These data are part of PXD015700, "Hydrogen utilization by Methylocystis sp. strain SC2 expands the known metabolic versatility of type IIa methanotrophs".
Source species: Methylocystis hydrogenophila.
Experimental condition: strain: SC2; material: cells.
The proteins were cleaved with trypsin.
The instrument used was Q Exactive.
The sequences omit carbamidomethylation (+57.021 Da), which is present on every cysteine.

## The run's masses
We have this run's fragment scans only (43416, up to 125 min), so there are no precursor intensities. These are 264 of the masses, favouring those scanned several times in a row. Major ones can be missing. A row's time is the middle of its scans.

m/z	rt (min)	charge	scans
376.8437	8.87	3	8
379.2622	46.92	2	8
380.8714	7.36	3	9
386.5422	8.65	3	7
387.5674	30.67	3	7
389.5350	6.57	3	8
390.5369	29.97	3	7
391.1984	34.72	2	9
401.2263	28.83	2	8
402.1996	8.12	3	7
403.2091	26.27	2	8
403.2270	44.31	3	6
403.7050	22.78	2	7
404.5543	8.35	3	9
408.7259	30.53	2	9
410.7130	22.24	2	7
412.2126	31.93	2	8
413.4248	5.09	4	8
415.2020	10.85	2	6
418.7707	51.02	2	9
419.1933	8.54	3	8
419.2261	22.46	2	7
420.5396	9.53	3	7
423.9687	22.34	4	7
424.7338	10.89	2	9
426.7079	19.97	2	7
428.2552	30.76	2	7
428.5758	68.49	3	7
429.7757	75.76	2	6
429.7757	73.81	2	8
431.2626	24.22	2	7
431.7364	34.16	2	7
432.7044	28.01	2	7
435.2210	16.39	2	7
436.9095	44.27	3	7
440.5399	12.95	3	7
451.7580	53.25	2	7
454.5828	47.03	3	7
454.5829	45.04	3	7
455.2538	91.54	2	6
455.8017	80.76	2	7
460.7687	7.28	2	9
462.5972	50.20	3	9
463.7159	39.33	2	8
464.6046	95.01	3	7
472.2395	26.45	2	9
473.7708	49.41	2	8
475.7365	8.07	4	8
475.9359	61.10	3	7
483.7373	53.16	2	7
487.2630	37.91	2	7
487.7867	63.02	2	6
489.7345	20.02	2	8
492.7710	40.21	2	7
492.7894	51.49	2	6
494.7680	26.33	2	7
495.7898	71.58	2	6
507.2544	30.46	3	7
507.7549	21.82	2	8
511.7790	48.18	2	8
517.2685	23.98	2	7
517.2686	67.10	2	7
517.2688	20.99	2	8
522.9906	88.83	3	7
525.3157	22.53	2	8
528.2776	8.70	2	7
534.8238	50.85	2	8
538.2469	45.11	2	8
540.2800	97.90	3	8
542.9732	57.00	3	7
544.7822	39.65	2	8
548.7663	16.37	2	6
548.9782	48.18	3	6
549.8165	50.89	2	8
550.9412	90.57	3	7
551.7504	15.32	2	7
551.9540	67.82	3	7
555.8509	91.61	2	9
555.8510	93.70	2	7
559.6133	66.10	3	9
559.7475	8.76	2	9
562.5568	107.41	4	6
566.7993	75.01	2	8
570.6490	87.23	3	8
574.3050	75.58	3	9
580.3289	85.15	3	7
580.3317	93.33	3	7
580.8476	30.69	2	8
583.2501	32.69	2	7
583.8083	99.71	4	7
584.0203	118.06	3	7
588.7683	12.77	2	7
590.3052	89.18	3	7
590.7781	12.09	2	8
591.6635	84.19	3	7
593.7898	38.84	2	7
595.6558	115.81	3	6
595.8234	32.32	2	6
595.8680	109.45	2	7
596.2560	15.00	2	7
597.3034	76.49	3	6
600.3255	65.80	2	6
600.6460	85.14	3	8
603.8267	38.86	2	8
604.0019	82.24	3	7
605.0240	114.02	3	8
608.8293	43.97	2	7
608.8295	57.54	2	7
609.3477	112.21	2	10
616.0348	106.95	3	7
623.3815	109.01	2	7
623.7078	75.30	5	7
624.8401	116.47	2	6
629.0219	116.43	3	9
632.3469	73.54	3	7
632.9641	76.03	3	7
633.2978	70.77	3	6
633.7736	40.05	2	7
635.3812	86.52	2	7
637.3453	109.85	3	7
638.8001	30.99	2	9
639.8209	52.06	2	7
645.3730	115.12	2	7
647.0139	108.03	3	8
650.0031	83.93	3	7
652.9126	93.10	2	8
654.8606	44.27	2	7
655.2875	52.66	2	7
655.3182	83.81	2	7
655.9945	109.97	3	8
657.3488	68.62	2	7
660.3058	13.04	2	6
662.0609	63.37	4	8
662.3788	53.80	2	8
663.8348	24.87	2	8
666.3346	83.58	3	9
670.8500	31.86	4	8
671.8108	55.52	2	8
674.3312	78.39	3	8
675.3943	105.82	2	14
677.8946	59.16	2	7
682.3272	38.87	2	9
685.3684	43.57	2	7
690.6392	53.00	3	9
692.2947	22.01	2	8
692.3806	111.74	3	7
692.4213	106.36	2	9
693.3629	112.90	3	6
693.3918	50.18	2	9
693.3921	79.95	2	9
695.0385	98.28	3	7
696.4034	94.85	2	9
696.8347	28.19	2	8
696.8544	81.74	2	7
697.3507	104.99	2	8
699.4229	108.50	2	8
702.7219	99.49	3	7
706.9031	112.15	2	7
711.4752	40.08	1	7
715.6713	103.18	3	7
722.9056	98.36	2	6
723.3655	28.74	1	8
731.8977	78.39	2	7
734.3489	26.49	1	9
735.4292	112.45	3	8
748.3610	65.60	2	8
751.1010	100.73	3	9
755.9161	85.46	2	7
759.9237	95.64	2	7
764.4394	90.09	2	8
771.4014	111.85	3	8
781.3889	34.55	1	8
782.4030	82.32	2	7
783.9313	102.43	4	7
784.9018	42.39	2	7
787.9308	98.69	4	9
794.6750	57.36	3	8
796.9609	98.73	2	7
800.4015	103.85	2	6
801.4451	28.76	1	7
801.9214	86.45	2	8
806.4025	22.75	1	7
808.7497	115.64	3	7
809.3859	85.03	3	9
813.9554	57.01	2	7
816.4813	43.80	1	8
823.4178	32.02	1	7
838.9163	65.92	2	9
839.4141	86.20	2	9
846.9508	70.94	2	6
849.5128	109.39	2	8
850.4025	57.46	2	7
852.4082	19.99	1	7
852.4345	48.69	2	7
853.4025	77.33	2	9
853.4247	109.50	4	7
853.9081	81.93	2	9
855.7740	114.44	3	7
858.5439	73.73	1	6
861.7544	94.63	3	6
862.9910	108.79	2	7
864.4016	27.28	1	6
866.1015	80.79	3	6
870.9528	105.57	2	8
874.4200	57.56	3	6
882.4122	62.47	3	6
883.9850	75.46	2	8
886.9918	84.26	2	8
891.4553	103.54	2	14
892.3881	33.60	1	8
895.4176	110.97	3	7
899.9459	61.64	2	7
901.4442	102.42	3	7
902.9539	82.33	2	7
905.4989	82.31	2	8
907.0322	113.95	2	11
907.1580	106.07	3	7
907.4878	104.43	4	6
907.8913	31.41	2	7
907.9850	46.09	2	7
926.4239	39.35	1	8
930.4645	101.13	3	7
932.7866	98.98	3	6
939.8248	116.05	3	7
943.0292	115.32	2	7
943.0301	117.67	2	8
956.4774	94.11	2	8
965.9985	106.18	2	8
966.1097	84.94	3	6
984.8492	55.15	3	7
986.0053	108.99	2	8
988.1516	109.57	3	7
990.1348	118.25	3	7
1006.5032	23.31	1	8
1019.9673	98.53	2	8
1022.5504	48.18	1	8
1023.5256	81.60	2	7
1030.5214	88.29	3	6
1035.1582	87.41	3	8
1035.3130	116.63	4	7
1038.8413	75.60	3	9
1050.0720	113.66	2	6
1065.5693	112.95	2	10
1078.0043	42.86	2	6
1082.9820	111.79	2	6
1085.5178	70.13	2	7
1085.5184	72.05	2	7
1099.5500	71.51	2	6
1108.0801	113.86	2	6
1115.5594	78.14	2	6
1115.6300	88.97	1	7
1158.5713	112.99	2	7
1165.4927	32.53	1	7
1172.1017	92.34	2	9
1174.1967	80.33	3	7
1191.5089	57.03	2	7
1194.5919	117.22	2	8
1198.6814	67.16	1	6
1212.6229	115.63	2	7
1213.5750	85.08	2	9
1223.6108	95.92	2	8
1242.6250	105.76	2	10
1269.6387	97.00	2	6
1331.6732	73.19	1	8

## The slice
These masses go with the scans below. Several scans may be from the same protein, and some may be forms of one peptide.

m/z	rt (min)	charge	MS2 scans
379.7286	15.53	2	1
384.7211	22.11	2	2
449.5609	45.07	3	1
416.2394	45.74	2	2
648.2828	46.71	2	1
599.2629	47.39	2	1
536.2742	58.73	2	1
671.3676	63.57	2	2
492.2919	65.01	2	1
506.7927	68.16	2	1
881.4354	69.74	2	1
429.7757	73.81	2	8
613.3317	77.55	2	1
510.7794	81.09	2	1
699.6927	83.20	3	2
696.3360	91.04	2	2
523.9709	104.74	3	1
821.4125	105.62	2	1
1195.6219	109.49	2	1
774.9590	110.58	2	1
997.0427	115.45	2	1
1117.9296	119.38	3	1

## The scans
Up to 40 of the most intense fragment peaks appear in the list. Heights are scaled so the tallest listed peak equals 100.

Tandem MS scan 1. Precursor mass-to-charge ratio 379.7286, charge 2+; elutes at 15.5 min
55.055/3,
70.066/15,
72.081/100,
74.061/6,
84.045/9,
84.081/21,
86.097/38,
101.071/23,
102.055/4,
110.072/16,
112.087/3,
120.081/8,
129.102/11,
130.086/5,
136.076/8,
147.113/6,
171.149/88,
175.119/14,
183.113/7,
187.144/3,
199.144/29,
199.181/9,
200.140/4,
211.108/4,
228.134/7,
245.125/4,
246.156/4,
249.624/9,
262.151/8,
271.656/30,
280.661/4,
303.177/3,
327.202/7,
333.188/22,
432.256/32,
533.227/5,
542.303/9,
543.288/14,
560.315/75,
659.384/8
Assigned peaks:
  175.119 y1
  262.151 y2
  333.188 y3
  432.256 y4
  560.315 y5
  280.661 y5++
  659.384 y6
  199.144 b2
  327.202 b3
  245.125 y2-NH3
  542.303 y5-H2O
  543.288 y5-NH3
  271.656 y5-H2O++
  171.149 a2
  200.140 internal VQ-CO
  228.134 internal VQ
  72.081 Imm-V
  84.045 Imm-Q-NH3
  101.071 Imm-Q
  112.087 Imm-R-NH3
Leading candidate: VVQVASR [0.99]
From: DUF937 domain-containing protein (EHO51_09200, A0A3G8M6S3, Methylocystis rosea)

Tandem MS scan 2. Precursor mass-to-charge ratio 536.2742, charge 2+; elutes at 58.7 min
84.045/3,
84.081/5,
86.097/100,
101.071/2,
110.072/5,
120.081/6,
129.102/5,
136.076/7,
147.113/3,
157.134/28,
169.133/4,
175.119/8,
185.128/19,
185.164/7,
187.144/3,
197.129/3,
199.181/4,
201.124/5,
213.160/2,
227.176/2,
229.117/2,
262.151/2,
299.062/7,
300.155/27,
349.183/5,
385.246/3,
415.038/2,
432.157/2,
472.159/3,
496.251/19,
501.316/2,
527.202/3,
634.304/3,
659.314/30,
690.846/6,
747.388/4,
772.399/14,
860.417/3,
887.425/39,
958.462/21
Assigned peaks:
  175.119 y1
  262.151 y2
  349.183 y3
  496.251 y4
  659.314 y5
  772.399 y6
  887.425 y7
  958.462 y8
  185.128 b2
  300.155 b3
  157.134 a2
  201.124 internal DL-CO
  229.117 internal DL
  86.097 Imm-L/I
  120.081 Imm-F
  136.076 Imm-Y
Leading candidate: IADLYFSSR [0.99]
From: ABC transporter ATP-binding protein/permease (EHO51_00805, A0A3G8M0I2, Methylocystis rosea)

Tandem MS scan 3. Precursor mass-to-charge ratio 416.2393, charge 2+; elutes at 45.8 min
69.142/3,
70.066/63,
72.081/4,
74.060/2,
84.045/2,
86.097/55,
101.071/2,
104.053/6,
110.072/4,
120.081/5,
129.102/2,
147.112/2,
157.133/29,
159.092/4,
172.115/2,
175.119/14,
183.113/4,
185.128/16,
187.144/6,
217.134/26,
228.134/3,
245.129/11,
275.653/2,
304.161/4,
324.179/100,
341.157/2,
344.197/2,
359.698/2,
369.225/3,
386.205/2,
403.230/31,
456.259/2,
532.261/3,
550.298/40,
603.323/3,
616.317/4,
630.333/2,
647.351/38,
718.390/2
Assigned peaks:
  175.119 y1
  304.161 y2
  403.230 y3
  550.298 y4
  275.653 y4++
  647.351 y5
  324.179 y5++
  718.390 y6
  359.698 y6++
  185.128 b2
  386.205 y3-NH3
  157.133 a2
  217.134 internal PF-CO
  245.129 internal PF
  344.197 internal PFV
  70.066 Imm-P
  72.081 Imm-V
  84.045 Imm-E-H2O
  86.097 Imm-L/I
  120.081 Imm-F
Leading candidate: LAPFVER [0.99]
From: ABC transporter ATP-binding protein/permease (EHO51_00805, A0A3G8M0I2, Methylocystis rosea)

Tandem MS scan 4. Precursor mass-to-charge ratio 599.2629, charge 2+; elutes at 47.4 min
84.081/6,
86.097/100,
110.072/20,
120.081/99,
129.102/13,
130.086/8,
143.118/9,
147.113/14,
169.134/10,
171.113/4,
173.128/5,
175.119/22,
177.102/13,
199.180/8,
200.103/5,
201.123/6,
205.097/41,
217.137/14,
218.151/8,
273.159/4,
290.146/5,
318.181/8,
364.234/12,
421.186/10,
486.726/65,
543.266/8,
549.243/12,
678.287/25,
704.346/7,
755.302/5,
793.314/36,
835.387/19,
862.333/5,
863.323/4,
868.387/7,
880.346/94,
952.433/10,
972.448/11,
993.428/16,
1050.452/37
Assigned peaks:
  175.119 y1
  290.146 y2
  421.186 y3
  549.243 y4
  678.287 y5
  793.314 y6
  880.346 y7
  993.428 y8
  1050.452 y9
  205.097 b2
  318.181 b3
  862.333 y7-H2O
  863.323 y7-NH3
  177.102 a2
  143.118 internal GL-CO
  171.113 internal GL
  173.128 internal LS-CO
  201.123 internal LS
  86.097 Imm-L/I
  120.081 Imm-F
Leading candidate: FGLSDEQMDR [0.99]
From: DUF937 domain-containing protein (EHO51_09200, A0A3G8M6S3, Methylocystis rosea)
Likely also present: LLHMEDELAK, 2+, precursor 599.81. Ions: y1 147.113, y2 218.151, b3 364.234, y6 704.346, y7 835.387, b7 868.387, y8 972.448

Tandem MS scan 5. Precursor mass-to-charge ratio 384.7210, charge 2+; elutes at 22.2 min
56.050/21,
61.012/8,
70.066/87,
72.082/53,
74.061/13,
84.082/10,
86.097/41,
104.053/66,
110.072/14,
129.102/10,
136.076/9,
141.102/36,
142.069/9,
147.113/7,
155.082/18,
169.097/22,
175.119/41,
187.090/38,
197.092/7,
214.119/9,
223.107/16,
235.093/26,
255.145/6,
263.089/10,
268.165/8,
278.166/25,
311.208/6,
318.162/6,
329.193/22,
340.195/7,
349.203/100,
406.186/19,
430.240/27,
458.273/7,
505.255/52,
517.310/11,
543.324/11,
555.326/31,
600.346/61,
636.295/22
Assigned peaks:
  175.119 y1
  329.193 y3
  430.240 y4
  543.324 y5
  600.346 y6
  349.203 y7++
  169.097 b2
  340.195 y7-H2O++
  141.102 a2
  155.082 internal PG
  268.165 internal PGL
  70.066 Imm-P
  74.061 Imm-T
  86.097 Imm-L/I
Leading candidate: APGLTPGR [0.99]
From: Glutathione S-transferase family protein (F7D13_01835, A0ABX6EG71, Methylocystis rosea)

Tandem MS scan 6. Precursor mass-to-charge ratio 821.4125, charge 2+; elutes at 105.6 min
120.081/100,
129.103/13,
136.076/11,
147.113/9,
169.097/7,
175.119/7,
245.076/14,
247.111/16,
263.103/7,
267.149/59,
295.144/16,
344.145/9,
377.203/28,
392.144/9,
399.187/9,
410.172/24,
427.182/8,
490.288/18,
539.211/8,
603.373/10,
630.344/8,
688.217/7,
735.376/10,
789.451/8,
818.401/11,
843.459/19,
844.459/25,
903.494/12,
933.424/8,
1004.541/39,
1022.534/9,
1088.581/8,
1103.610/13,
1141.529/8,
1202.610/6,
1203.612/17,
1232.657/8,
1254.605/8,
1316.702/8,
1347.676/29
Assigned peaks:
  147.113 y1
  377.203 y3
  490.288 y4
  603.373 y5
  789.451 y6
  903.494 y7
  1004.541 y8
  1103.610 y9
  1232.657 y10
  1347.676 y11
  295.144 b2
  410.172 b3
  539.211 b4
  129.103 y1-H2O
  267.149 a2
  245.076 internal DE
  263.103 internal FD
  344.145 internal DEV
  392.144 internal FDE
  120.081 Imm-F
Leading candidate: FFDEVTNWLITEK [0.99]
From: Glutathione S-transferase family protein (F7D13_01835, A0ABX6EG71, Methylocystis rosea)

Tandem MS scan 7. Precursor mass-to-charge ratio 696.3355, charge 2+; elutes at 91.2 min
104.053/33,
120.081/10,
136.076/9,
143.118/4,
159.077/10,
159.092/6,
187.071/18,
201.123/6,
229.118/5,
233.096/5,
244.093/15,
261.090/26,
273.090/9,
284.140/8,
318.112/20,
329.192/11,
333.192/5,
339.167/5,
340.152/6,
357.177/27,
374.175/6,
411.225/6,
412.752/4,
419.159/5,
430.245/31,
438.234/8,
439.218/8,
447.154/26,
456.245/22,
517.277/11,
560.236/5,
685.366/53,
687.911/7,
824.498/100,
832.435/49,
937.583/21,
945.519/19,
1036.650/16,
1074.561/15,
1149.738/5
Assigned peaks:
  333.192 y2
  430.245 y3
  517.277 y4
  685.366 y6
  832.435 y7
  945.519 y8
  1074.561 y9
  187.071 b2
  318.112 b3
  447.154 b4
  560.236 b5
  159.077 a2
  419.159 a4
  233.096 internal ME-CO
  261.090 internal ME
  284.140 internal PW
  374.175 internal MEI
  104.053 Imm-M
  120.081 Imm-F
  159.092 Imm-W
Leading candidate: DAMEIFPASPWK [0.99]
From: Polyprenyl synthetase family protein (F7D13_04180, A0ABX6EEQ8, Methylocystis rosea)

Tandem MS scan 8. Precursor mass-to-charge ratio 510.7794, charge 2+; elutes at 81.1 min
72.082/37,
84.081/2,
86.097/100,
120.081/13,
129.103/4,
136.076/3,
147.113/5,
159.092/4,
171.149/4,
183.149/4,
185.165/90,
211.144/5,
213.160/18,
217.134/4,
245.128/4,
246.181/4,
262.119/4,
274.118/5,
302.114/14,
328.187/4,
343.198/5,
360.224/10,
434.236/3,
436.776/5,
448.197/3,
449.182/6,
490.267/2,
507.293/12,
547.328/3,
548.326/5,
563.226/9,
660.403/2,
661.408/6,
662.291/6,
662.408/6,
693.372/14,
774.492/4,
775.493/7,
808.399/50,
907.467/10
Assigned peaks:
  147.113 y1
  246.181 y2
  360.224 y3
  507.293 y4
  693.372 y5
  808.399 y6
  907.467 y7
  213.160 b2
  328.187 b3
  129.103 y1-H2O
  343.198 y3-NH3
  490.267 y4-NH3
  185.165 a2
  262.119 internal FN
  274.118 internal DW-CO
  302.114 internal DW
  448.197 internal WFN
  449.182 internal DWF
  563.226 internal DWFN
  72.082 Imm-V
  84.081 Imm-K-NH3
  86.097 Imm-L/I
  120.081 Imm-F
  159.092 Imm-W
Leading candidate: LVDWFNVK [0.99]
From: Glutathione S-transferase family protein (F7D13_01835, A0ABX6EG71, Methylocystis rosea)

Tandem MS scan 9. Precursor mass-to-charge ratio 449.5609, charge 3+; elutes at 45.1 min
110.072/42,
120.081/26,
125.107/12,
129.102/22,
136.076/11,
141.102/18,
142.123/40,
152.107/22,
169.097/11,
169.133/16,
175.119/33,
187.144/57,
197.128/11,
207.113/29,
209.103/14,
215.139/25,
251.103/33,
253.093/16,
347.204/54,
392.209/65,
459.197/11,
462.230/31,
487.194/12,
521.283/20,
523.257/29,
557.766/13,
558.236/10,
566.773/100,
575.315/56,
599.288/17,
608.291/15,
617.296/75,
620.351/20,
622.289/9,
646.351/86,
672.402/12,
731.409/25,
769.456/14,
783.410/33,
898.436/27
Assigned peaks:
  175.119 y1
  347.204 y3
  462.230 y4
  575.315 y5
  646.351 y6
  783.410 y7
  392.209 y7++
  898.436 y8
  523.257 y9++
  566.773 y10++
  617.296 y11++
  215.139 b2
  557.766 y10-H2O++
  608.291 y11-H2O++
  197.128 b2-H2O
  187.144 a2
  209.103 internal HA
  253.093 internal DH
  487.194 internal SFDH
  110.072 Imm-H
  120.081 Imm-F
Leading candidate: LTSFDHAIDTAR [0.99]
From: a variant or close relative of ABC transporter ATP-binding protein/permease (EHO51_00805, A0A3G8M0I2, Methylocystis rosea)

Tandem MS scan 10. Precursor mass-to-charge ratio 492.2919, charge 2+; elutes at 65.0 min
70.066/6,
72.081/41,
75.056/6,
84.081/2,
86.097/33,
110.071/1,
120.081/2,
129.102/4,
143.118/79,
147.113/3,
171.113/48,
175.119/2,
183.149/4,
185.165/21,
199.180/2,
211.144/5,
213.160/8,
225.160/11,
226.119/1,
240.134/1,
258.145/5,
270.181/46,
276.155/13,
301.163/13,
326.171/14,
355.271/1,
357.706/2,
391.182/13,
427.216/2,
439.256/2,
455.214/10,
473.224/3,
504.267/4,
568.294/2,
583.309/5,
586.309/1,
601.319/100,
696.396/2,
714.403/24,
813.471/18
Assigned peaks:
  147.113 y1
  276.155 y2
  391.182 y3
  504.267 y4
  601.319 y5
  301.163 y5++
  714.403 y6
  357.706 y6++
  813.471 y7
  171.113 b2
  270.181 b3
  129.102 y1-H2O
  258.145 y2-H2O
  583.309 y5-H2O
  696.396 y6-H2O
  143.118 a2
  183.149 internal IP-CO
  185.165 internal IV-CO
  211.144 internal IP
  213.160 internal IV
  326.171 internal PLD
  439.256 internal IPLD
  455.214 internal PLDE
  70.066 Imm-P
  72.081 Imm-V
  84.081 Imm-K-NH3
  86.097 Imm-L/I
Leading candidate: GIVIPLDEK [0.99]
From: Polyprenyl synthetase family protein (F7D13_04180, A0ABX6EEQ8, Methylocystis rosea)

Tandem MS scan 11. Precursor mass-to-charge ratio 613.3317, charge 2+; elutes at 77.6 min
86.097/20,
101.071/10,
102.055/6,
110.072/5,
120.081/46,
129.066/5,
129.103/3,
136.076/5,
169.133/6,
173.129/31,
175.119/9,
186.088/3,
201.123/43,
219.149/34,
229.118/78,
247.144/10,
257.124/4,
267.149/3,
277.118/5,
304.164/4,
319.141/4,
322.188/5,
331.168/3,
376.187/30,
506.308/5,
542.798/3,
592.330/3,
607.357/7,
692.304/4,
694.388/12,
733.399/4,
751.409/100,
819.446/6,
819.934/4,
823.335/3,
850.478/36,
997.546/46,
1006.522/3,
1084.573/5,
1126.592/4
Assigned peaks:
  175.119 y1
  322.188 y2
  506.308 y4
  607.357 y5
  694.388 y6
  751.409 y7
  850.478 y8
  997.546 y9
  1126.592 y10
  229.118 b2
  376.187 b3
  733.399 y7-H2O
  201.123 a2
  219.149 internal FV-CO
  247.144 internal FV
  277.118 internal EF
  304.164 internal FVG
  86.097 Imm-L/I
  102.055 Imm-E
  120.081 Imm-F
Leading candidate: VEFVGSTAIFR [0.99]
From: Class I SAM-dependent methyltransferase (EHO51_06205, A0A3G8M5B9, Methylocystis rosea)

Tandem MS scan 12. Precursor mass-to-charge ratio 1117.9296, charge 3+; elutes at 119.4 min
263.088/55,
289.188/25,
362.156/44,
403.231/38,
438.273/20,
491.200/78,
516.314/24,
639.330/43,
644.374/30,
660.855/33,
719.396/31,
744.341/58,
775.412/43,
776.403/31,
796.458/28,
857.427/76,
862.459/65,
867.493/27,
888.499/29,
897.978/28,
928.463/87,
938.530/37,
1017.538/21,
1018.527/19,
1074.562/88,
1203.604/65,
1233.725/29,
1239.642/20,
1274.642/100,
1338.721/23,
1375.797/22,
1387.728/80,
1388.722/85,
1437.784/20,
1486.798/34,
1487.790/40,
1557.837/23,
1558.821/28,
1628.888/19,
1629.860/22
Assigned peaks: no ion series assigned
Leading candidate: no reliable match

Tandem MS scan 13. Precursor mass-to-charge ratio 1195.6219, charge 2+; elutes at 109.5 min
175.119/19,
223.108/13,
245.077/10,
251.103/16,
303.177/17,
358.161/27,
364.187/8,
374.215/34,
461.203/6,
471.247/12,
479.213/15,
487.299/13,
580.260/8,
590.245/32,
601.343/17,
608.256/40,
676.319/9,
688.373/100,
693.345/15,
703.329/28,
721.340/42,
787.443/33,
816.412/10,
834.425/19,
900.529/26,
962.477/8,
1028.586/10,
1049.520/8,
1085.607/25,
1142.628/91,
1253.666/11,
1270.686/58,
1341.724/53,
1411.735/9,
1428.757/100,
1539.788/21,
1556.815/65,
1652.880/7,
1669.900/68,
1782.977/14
Assigned peaks:
  175.119 y1
  303.177 y2
  374.215 y3
  487.299 y4
  601.343 y5
  688.373 y6
  787.443 y7
  900.529 y8
  1028.586 y9
  1085.607 y10
  1142.628 y11
  1270.686 y12
  1341.724 y13
  1428.757 y14
  1556.815 y15
  1669.900 y16
  1782.977 y17
  251.103 b2
  364.187 b3
  479.213 b4
  608.256 b5
  721.340 b6
  834.425 b7
  962.477 b8
  1049.520 b9
  1253.666 y12-NH3
  1411.735 y14-NH3
  1539.788 y15-NH3
  1652.880 y16-NH3
  461.203 b4-H2O
  590.245 b5-H2O
  703.329 b6-H2O
  816.412 b7-H2O
  223.108 a2
  580.260 a5
  693.345 a6
  245.077 internal DE
  358.161 internal LDE
  471.247 internal LDEI
Leading candidate: SYLDEILQSAQGGQLVSNLAQR [0.99]
From: DUF937 domain-containing protein (EHO51_09200, A0A3G8M6S3, Methylocystis rosea)

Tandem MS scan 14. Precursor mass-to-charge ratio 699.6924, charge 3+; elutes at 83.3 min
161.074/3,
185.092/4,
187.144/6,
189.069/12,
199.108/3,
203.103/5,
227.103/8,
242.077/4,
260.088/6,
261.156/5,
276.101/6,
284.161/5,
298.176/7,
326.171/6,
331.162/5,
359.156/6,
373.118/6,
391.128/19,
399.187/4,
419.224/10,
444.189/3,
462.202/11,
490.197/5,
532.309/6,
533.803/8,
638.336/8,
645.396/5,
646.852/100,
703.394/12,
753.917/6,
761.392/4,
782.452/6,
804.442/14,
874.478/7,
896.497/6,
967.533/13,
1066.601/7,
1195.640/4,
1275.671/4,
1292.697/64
Assigned peaks:
  261.156 y3
  419.224 y5
  532.309 y6
  645.396 y7
  782.452 y8
  896.497 y9
  967.533 y10
  1066.601 y11
  533.803 y11++
  1195.640 y12
  1292.697 y13
  646.852 y13++
  703.394 y14++
  753.917 y15++
  804.442 y16++
  189.069 b2
  276.101 b3
  391.128 b4
  490.197 b5
  1275.671 y13-NH3
  638.336 y13-NH3++
  373.118 b4-H2O
  161.074 a2
  462.202 a5
  185.092 internal TT-H2O
  199.108 internal PE-CO
  203.103 internal TT
  227.103 internal PE
  242.077 internal GSD-H2O
  260.088 internal GSD
  326.171 internal PEV
  359.156 internal GSDV
Leading candidate: MGSDVTTIPEVANHLISAGGK [0.99]
From: Polyprenyl synthetase family protein (F7D13_04180, A0ABX6EEQ8, Methylocystis rosea)

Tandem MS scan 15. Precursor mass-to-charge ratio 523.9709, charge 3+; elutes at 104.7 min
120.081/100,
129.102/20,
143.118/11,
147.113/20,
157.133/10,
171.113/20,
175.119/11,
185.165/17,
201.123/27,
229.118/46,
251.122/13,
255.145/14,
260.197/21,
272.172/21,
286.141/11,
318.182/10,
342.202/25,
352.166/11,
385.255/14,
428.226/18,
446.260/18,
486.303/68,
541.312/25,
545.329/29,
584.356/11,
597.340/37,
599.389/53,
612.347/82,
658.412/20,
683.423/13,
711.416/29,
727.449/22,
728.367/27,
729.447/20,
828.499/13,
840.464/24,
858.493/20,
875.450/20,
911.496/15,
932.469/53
Assigned peaks:
  175.119 y1
  272.172 y2
  385.255 y3
  486.303 y4
  599.389 y5
  727.449 y6
  828.499 y7
  229.118 b2
  342.202 b3
  255.145 y2-NH3
  201.123 a2
  120.081 Imm-F
Leading candidate: LDLVFGPTQLTLPR [0.99]
From: Class I SAM-dependent methyltransferase (EHO51_06205, A0A3G8M5B9, Methylocystis rosea)
Likely also present: RGVDLAVEAIVADLK, 3+, precursor 523.64. Ions: y1 147.113, y2 260.197, b4 428.226, y4 446.260, b5 541.312, y5 545.329, b6 612.347, y6 658.412, b7 711.416, y7 729.447, y8 858.493, b9 911.496

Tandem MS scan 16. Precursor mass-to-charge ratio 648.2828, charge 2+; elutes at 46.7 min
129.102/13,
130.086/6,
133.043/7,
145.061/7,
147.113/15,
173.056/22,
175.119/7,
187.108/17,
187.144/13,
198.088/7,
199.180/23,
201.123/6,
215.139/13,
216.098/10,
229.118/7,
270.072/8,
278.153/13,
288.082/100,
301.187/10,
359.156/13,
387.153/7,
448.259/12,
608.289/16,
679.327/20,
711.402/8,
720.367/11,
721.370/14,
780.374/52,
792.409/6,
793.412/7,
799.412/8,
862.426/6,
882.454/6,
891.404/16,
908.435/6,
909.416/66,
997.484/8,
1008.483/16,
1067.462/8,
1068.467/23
Assigned peaks:
  147.113 y1
  278.153 y2
  448.259 y4
  608.289 y5
  679.327 y6
  780.374 y7
  909.416 y8
  1008.483 y9
  173.056 b2
  288.082 b3
  387.153 b4
  129.102 y1-H2O
  130.086 y1-NH3
  891.404 y8-H2O
  270.072 b3-H2O
  145.061 a2
  359.156 a4
  201.123 internal VE-CO
  229.118 internal VE
  133.043 Imm-C(cam)
Leading candidate: DGDVETACGLMK [0.99]
From: Polyprenyl synthetase family protein (F7D13_04180, A0ABX6EEQ8, Methylocystis rosea)

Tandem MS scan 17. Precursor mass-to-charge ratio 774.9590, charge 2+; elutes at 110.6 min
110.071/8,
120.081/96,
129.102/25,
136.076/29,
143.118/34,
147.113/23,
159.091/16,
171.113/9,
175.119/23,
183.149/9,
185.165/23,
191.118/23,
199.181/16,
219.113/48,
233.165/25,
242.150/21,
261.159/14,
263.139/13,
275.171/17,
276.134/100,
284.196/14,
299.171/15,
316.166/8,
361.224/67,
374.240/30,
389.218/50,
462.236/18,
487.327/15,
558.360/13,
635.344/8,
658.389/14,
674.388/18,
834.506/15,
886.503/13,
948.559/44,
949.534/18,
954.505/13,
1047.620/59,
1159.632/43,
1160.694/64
Assigned peaks:
  147.113 y1
  275.171 y2
  374.240 y3
  487.327 y4
  558.360 y5
  834.506 y7
  948.559 y8
  1047.620 y9
  1160.694 y10
  219.113 b2
  276.134 b3
  389.218 b4
  129.102 y1-H2O
  191.118 a2
  361.224 a4
  143.118 internal GI-CO
  171.113 internal GI
  242.150 internal AGI
  284.196 internal GII
  462.236 internal NYLA
  120.081 Imm-F
  136.076 Imm-Y
Leading candidate: FAGIIVNYLAIVQK [0.99]
From: ABC transporter ATP-binding protein/permease (EHO51_00805, A0A3G8M0I2, Methylocystis rosea)

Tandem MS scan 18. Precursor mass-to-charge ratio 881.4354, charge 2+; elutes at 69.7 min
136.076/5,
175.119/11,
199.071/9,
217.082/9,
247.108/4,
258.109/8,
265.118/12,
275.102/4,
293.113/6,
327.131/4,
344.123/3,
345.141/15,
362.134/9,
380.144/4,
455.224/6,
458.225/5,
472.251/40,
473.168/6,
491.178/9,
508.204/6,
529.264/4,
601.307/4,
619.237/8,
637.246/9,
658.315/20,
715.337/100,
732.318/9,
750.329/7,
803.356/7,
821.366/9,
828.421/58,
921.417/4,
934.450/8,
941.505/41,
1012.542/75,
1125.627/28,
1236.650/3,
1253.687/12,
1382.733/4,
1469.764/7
Assigned peaks:
  175.119 y1
  472.251 y4
  658.315 y6
  715.337 y7
  828.421 y8
  941.505 y9
  1012.542 y10
  1125.627 y11
  1253.687 y12
  1382.733 y13
  1469.764 y14
  293.113 b2
  380.144 b3
  637.246 b5
  750.329 b6
  821.366 b7
  934.450 b8
  455.224 y4-NH3
  1236.650 y12-NH3
  275.102 b2-H2O
  362.134 b3-H2O
  491.178 b4-H2O
  619.237 b5-H2O
  732.318 b6-H2O
  803.356 b7-H2O
  265.118 a2
  199.071 internal SE-H2O
  217.082 internal SE
  258.109 internal EQ
  327.131 internal SEQ-H2O
  345.141 internal SEQ
  458.225 internal SEQI
  508.204 internal YSEQ
  136.076 Imm-Y
Leading candidate: EYSEQIALLGGEPAER [0.99]
From: ABC transporter ATP-binding protein/permease (EHO51_00805, A0A3G8M0I2, Methylocystis rosea)

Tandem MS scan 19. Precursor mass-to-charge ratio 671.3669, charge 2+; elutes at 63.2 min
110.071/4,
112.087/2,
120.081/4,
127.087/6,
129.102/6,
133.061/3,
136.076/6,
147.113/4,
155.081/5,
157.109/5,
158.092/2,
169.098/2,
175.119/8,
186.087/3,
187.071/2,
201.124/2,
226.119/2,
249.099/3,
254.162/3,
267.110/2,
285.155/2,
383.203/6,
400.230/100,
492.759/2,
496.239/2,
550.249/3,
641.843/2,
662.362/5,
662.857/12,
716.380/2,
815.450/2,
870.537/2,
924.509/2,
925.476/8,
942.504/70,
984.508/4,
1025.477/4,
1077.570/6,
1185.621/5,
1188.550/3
Assigned peaks:
  175.119 y1
  400.230 y4
  1185.621 y11
  254.162 b2
  383.203 b3
  942.504 b8
  157.109 y1-H2O
  158.092 y1-NH3
  925.476 b8-NH3
  662.362 prec-H2O++
  662.857 prec-NH3++
  169.098 internal PA
  226.119 internal PAG
  112.087 Imm-R-NH3
  120.081 Imm-F
Leading candidate: RPEFLALDPAGR [0.90]
From: a variant or close relative of Glutathione S-transferase family protein (F7D13_01835, A0ABX6EG71, Methylocystis rosea)

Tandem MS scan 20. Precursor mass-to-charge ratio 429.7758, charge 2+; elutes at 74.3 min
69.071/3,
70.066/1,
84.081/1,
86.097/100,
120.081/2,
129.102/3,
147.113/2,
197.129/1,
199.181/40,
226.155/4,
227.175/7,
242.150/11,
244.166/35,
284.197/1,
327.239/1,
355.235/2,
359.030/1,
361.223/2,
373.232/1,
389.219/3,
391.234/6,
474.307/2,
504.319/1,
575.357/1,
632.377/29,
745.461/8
Assigned peaks: no ion series assigned
Leading candidate: no peptide assigned

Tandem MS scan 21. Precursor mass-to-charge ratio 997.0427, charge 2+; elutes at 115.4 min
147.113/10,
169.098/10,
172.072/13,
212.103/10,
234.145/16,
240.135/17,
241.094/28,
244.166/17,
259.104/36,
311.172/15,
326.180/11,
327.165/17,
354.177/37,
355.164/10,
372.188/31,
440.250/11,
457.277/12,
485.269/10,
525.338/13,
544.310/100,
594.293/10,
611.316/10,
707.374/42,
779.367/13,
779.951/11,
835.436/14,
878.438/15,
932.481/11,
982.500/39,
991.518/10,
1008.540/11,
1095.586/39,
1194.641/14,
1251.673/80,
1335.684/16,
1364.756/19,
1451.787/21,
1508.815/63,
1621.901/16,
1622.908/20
Assigned peaks: no ion series assigned
Leading candidate: none found

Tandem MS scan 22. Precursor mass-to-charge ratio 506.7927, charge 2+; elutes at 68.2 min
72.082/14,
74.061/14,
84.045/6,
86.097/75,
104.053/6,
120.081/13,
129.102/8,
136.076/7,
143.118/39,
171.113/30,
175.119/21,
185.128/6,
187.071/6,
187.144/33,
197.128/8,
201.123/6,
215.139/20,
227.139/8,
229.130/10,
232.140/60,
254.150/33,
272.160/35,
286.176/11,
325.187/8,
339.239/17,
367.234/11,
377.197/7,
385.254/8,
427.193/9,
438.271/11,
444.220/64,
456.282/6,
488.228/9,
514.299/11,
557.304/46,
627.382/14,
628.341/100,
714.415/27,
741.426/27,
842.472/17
Assigned peaks:
  175.119 y1
  232.140 y2
  444.220 y4
  557.304 y5
  628.341 y6
  741.426 y7
  842.472 y8
  171.113 b2
  272.160 b3
  456.282 b5
  427.193 y4-NH3
  254.150 b3-H2O
  367.234 b4-H2O
  438.271 b5-H2O
  143.118 a2
  185.128 internal LA
  187.144 internal LT-CO
  197.128 internal LT-H2O
  215.139 internal LT
  286.176 internal TLA
  74.061 Imm-T
  86.097 Imm-L/I
Leading candidate: GLTLALPDGR [0.99]
From: ABC transporter ATP-binding protein/permease (EHO51_00805, A0A3G8M0I2, Methylocystis rosea)

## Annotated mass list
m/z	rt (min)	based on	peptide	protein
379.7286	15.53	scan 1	VVQVASR	DUF937 domain-containing protein (A0A3G8M6S3)
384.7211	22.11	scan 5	APGLTPGR	Glutathione S-transferase family protein (A0ABX6EG71)
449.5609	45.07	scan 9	LTSFDHAIDTAR	a variant or close relative of ABC transporter ATP-binding protein/permease (A0A3G8M0I2)
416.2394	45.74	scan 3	LAPFVER	ABC transporter ATP-binding protein/permease (A0A3G8M0I2)
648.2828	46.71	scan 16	DGDVETACGLMK	Polyprenyl synthetase family protein (A0ABX6EEQ8)
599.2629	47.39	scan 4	FGLSDEQMDR	DUF937 domain-containing protein (A0A3G8M6S3)
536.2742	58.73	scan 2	IADLYFSSR	ABC transporter ATP-binding protein/permease (A0A3G8M0I2)
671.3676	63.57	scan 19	RPEFLALDPAGR	a variant or close relative of Glutathione S-transferase family protein (A0ABX6EG71)
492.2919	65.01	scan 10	GIVIPLDEK	Polyprenyl synthetase family protein (A0ABX6EEQ8)
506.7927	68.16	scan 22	GLTLALPDGR	ABC transporter ATP-binding protein/permease (A0A3G8M0I2)
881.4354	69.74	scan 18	EYSEQIALLGGEPAER	ABC transporter ATP-binding protein/permease (A0A3G8M0I2)
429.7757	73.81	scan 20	no label	-
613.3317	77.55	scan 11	VEFVGSTAIFR	Class I SAM-dependent methyltransferase (A0A3G8M5B9)
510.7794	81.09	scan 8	LVDWFNVK	Glutathione S-transferase family protein (A0ABX6EG71)
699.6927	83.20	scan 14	MGSDVTTIPEVANHLISAGGK	Polyprenyl synthetase family protein (A0ABX6EEQ8)
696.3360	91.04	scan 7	DAMEIFPASPWK	Polyprenyl synthetase family protein (A0ABX6EEQ8)
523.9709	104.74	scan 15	LDLVFGPTQLTLPR	Class I SAM-dependent methyltransferase (A0A3G8M5B9)
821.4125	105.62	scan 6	FFDEVTNWLITEK	Glutathione S-transferase family protein (A0ABX6EG71)
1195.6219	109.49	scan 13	SYLDEILQSAQGGQLVSNLAQR	DUF937 domain-containing protein (A0A3G8M6S3)
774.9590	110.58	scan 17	FAGIIVNYLAIVQK	ABC transporter ATP-binding protein/permease (A0A3G8M0I2)
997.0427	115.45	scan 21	no label	-
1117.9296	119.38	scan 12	no label	-

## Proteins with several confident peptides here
- Scans 1, 4 and 13: 3 peptides of DUF937 domain-containing protein (EHO51_09200, A0A3G8M6S3, Methylocystis rosea). These scans cover residues 2-33 and 104-110 of its 289 residues.
- Scans 2, 3, 9, 17, 18 and 22: 6 peptides of ABC transporter ATP-binding protein/permease (EHO51_00805, A0A3G8M0I2, Methylocystis rosea) or of its close relatives.
- Scans 5, 6, 8 and 19: 4 peptides of Glutathione S-transferase family protein (F7D13_01835, A0ABX6EG71, Methylocystis rosea) or of its close relatives.
- Scans 7, 10, 14 and 16: 4 peptides of Polyprenyl synthetase family protein (F7D13_04180, A0ABX6EEQ8, Methylocystis rosea). These scans cover residues 2-10, 37-57, 278-289 and 310-321 of its 336 residues.
- Scans 11 and 15: 2 peptides of Class I SAM-dependent methyltransferase (EHO51_06205, A0A3G8M5B9, Methylocystis rosea). These scans cover residues 102-115 and 179-189 of its 236 residues.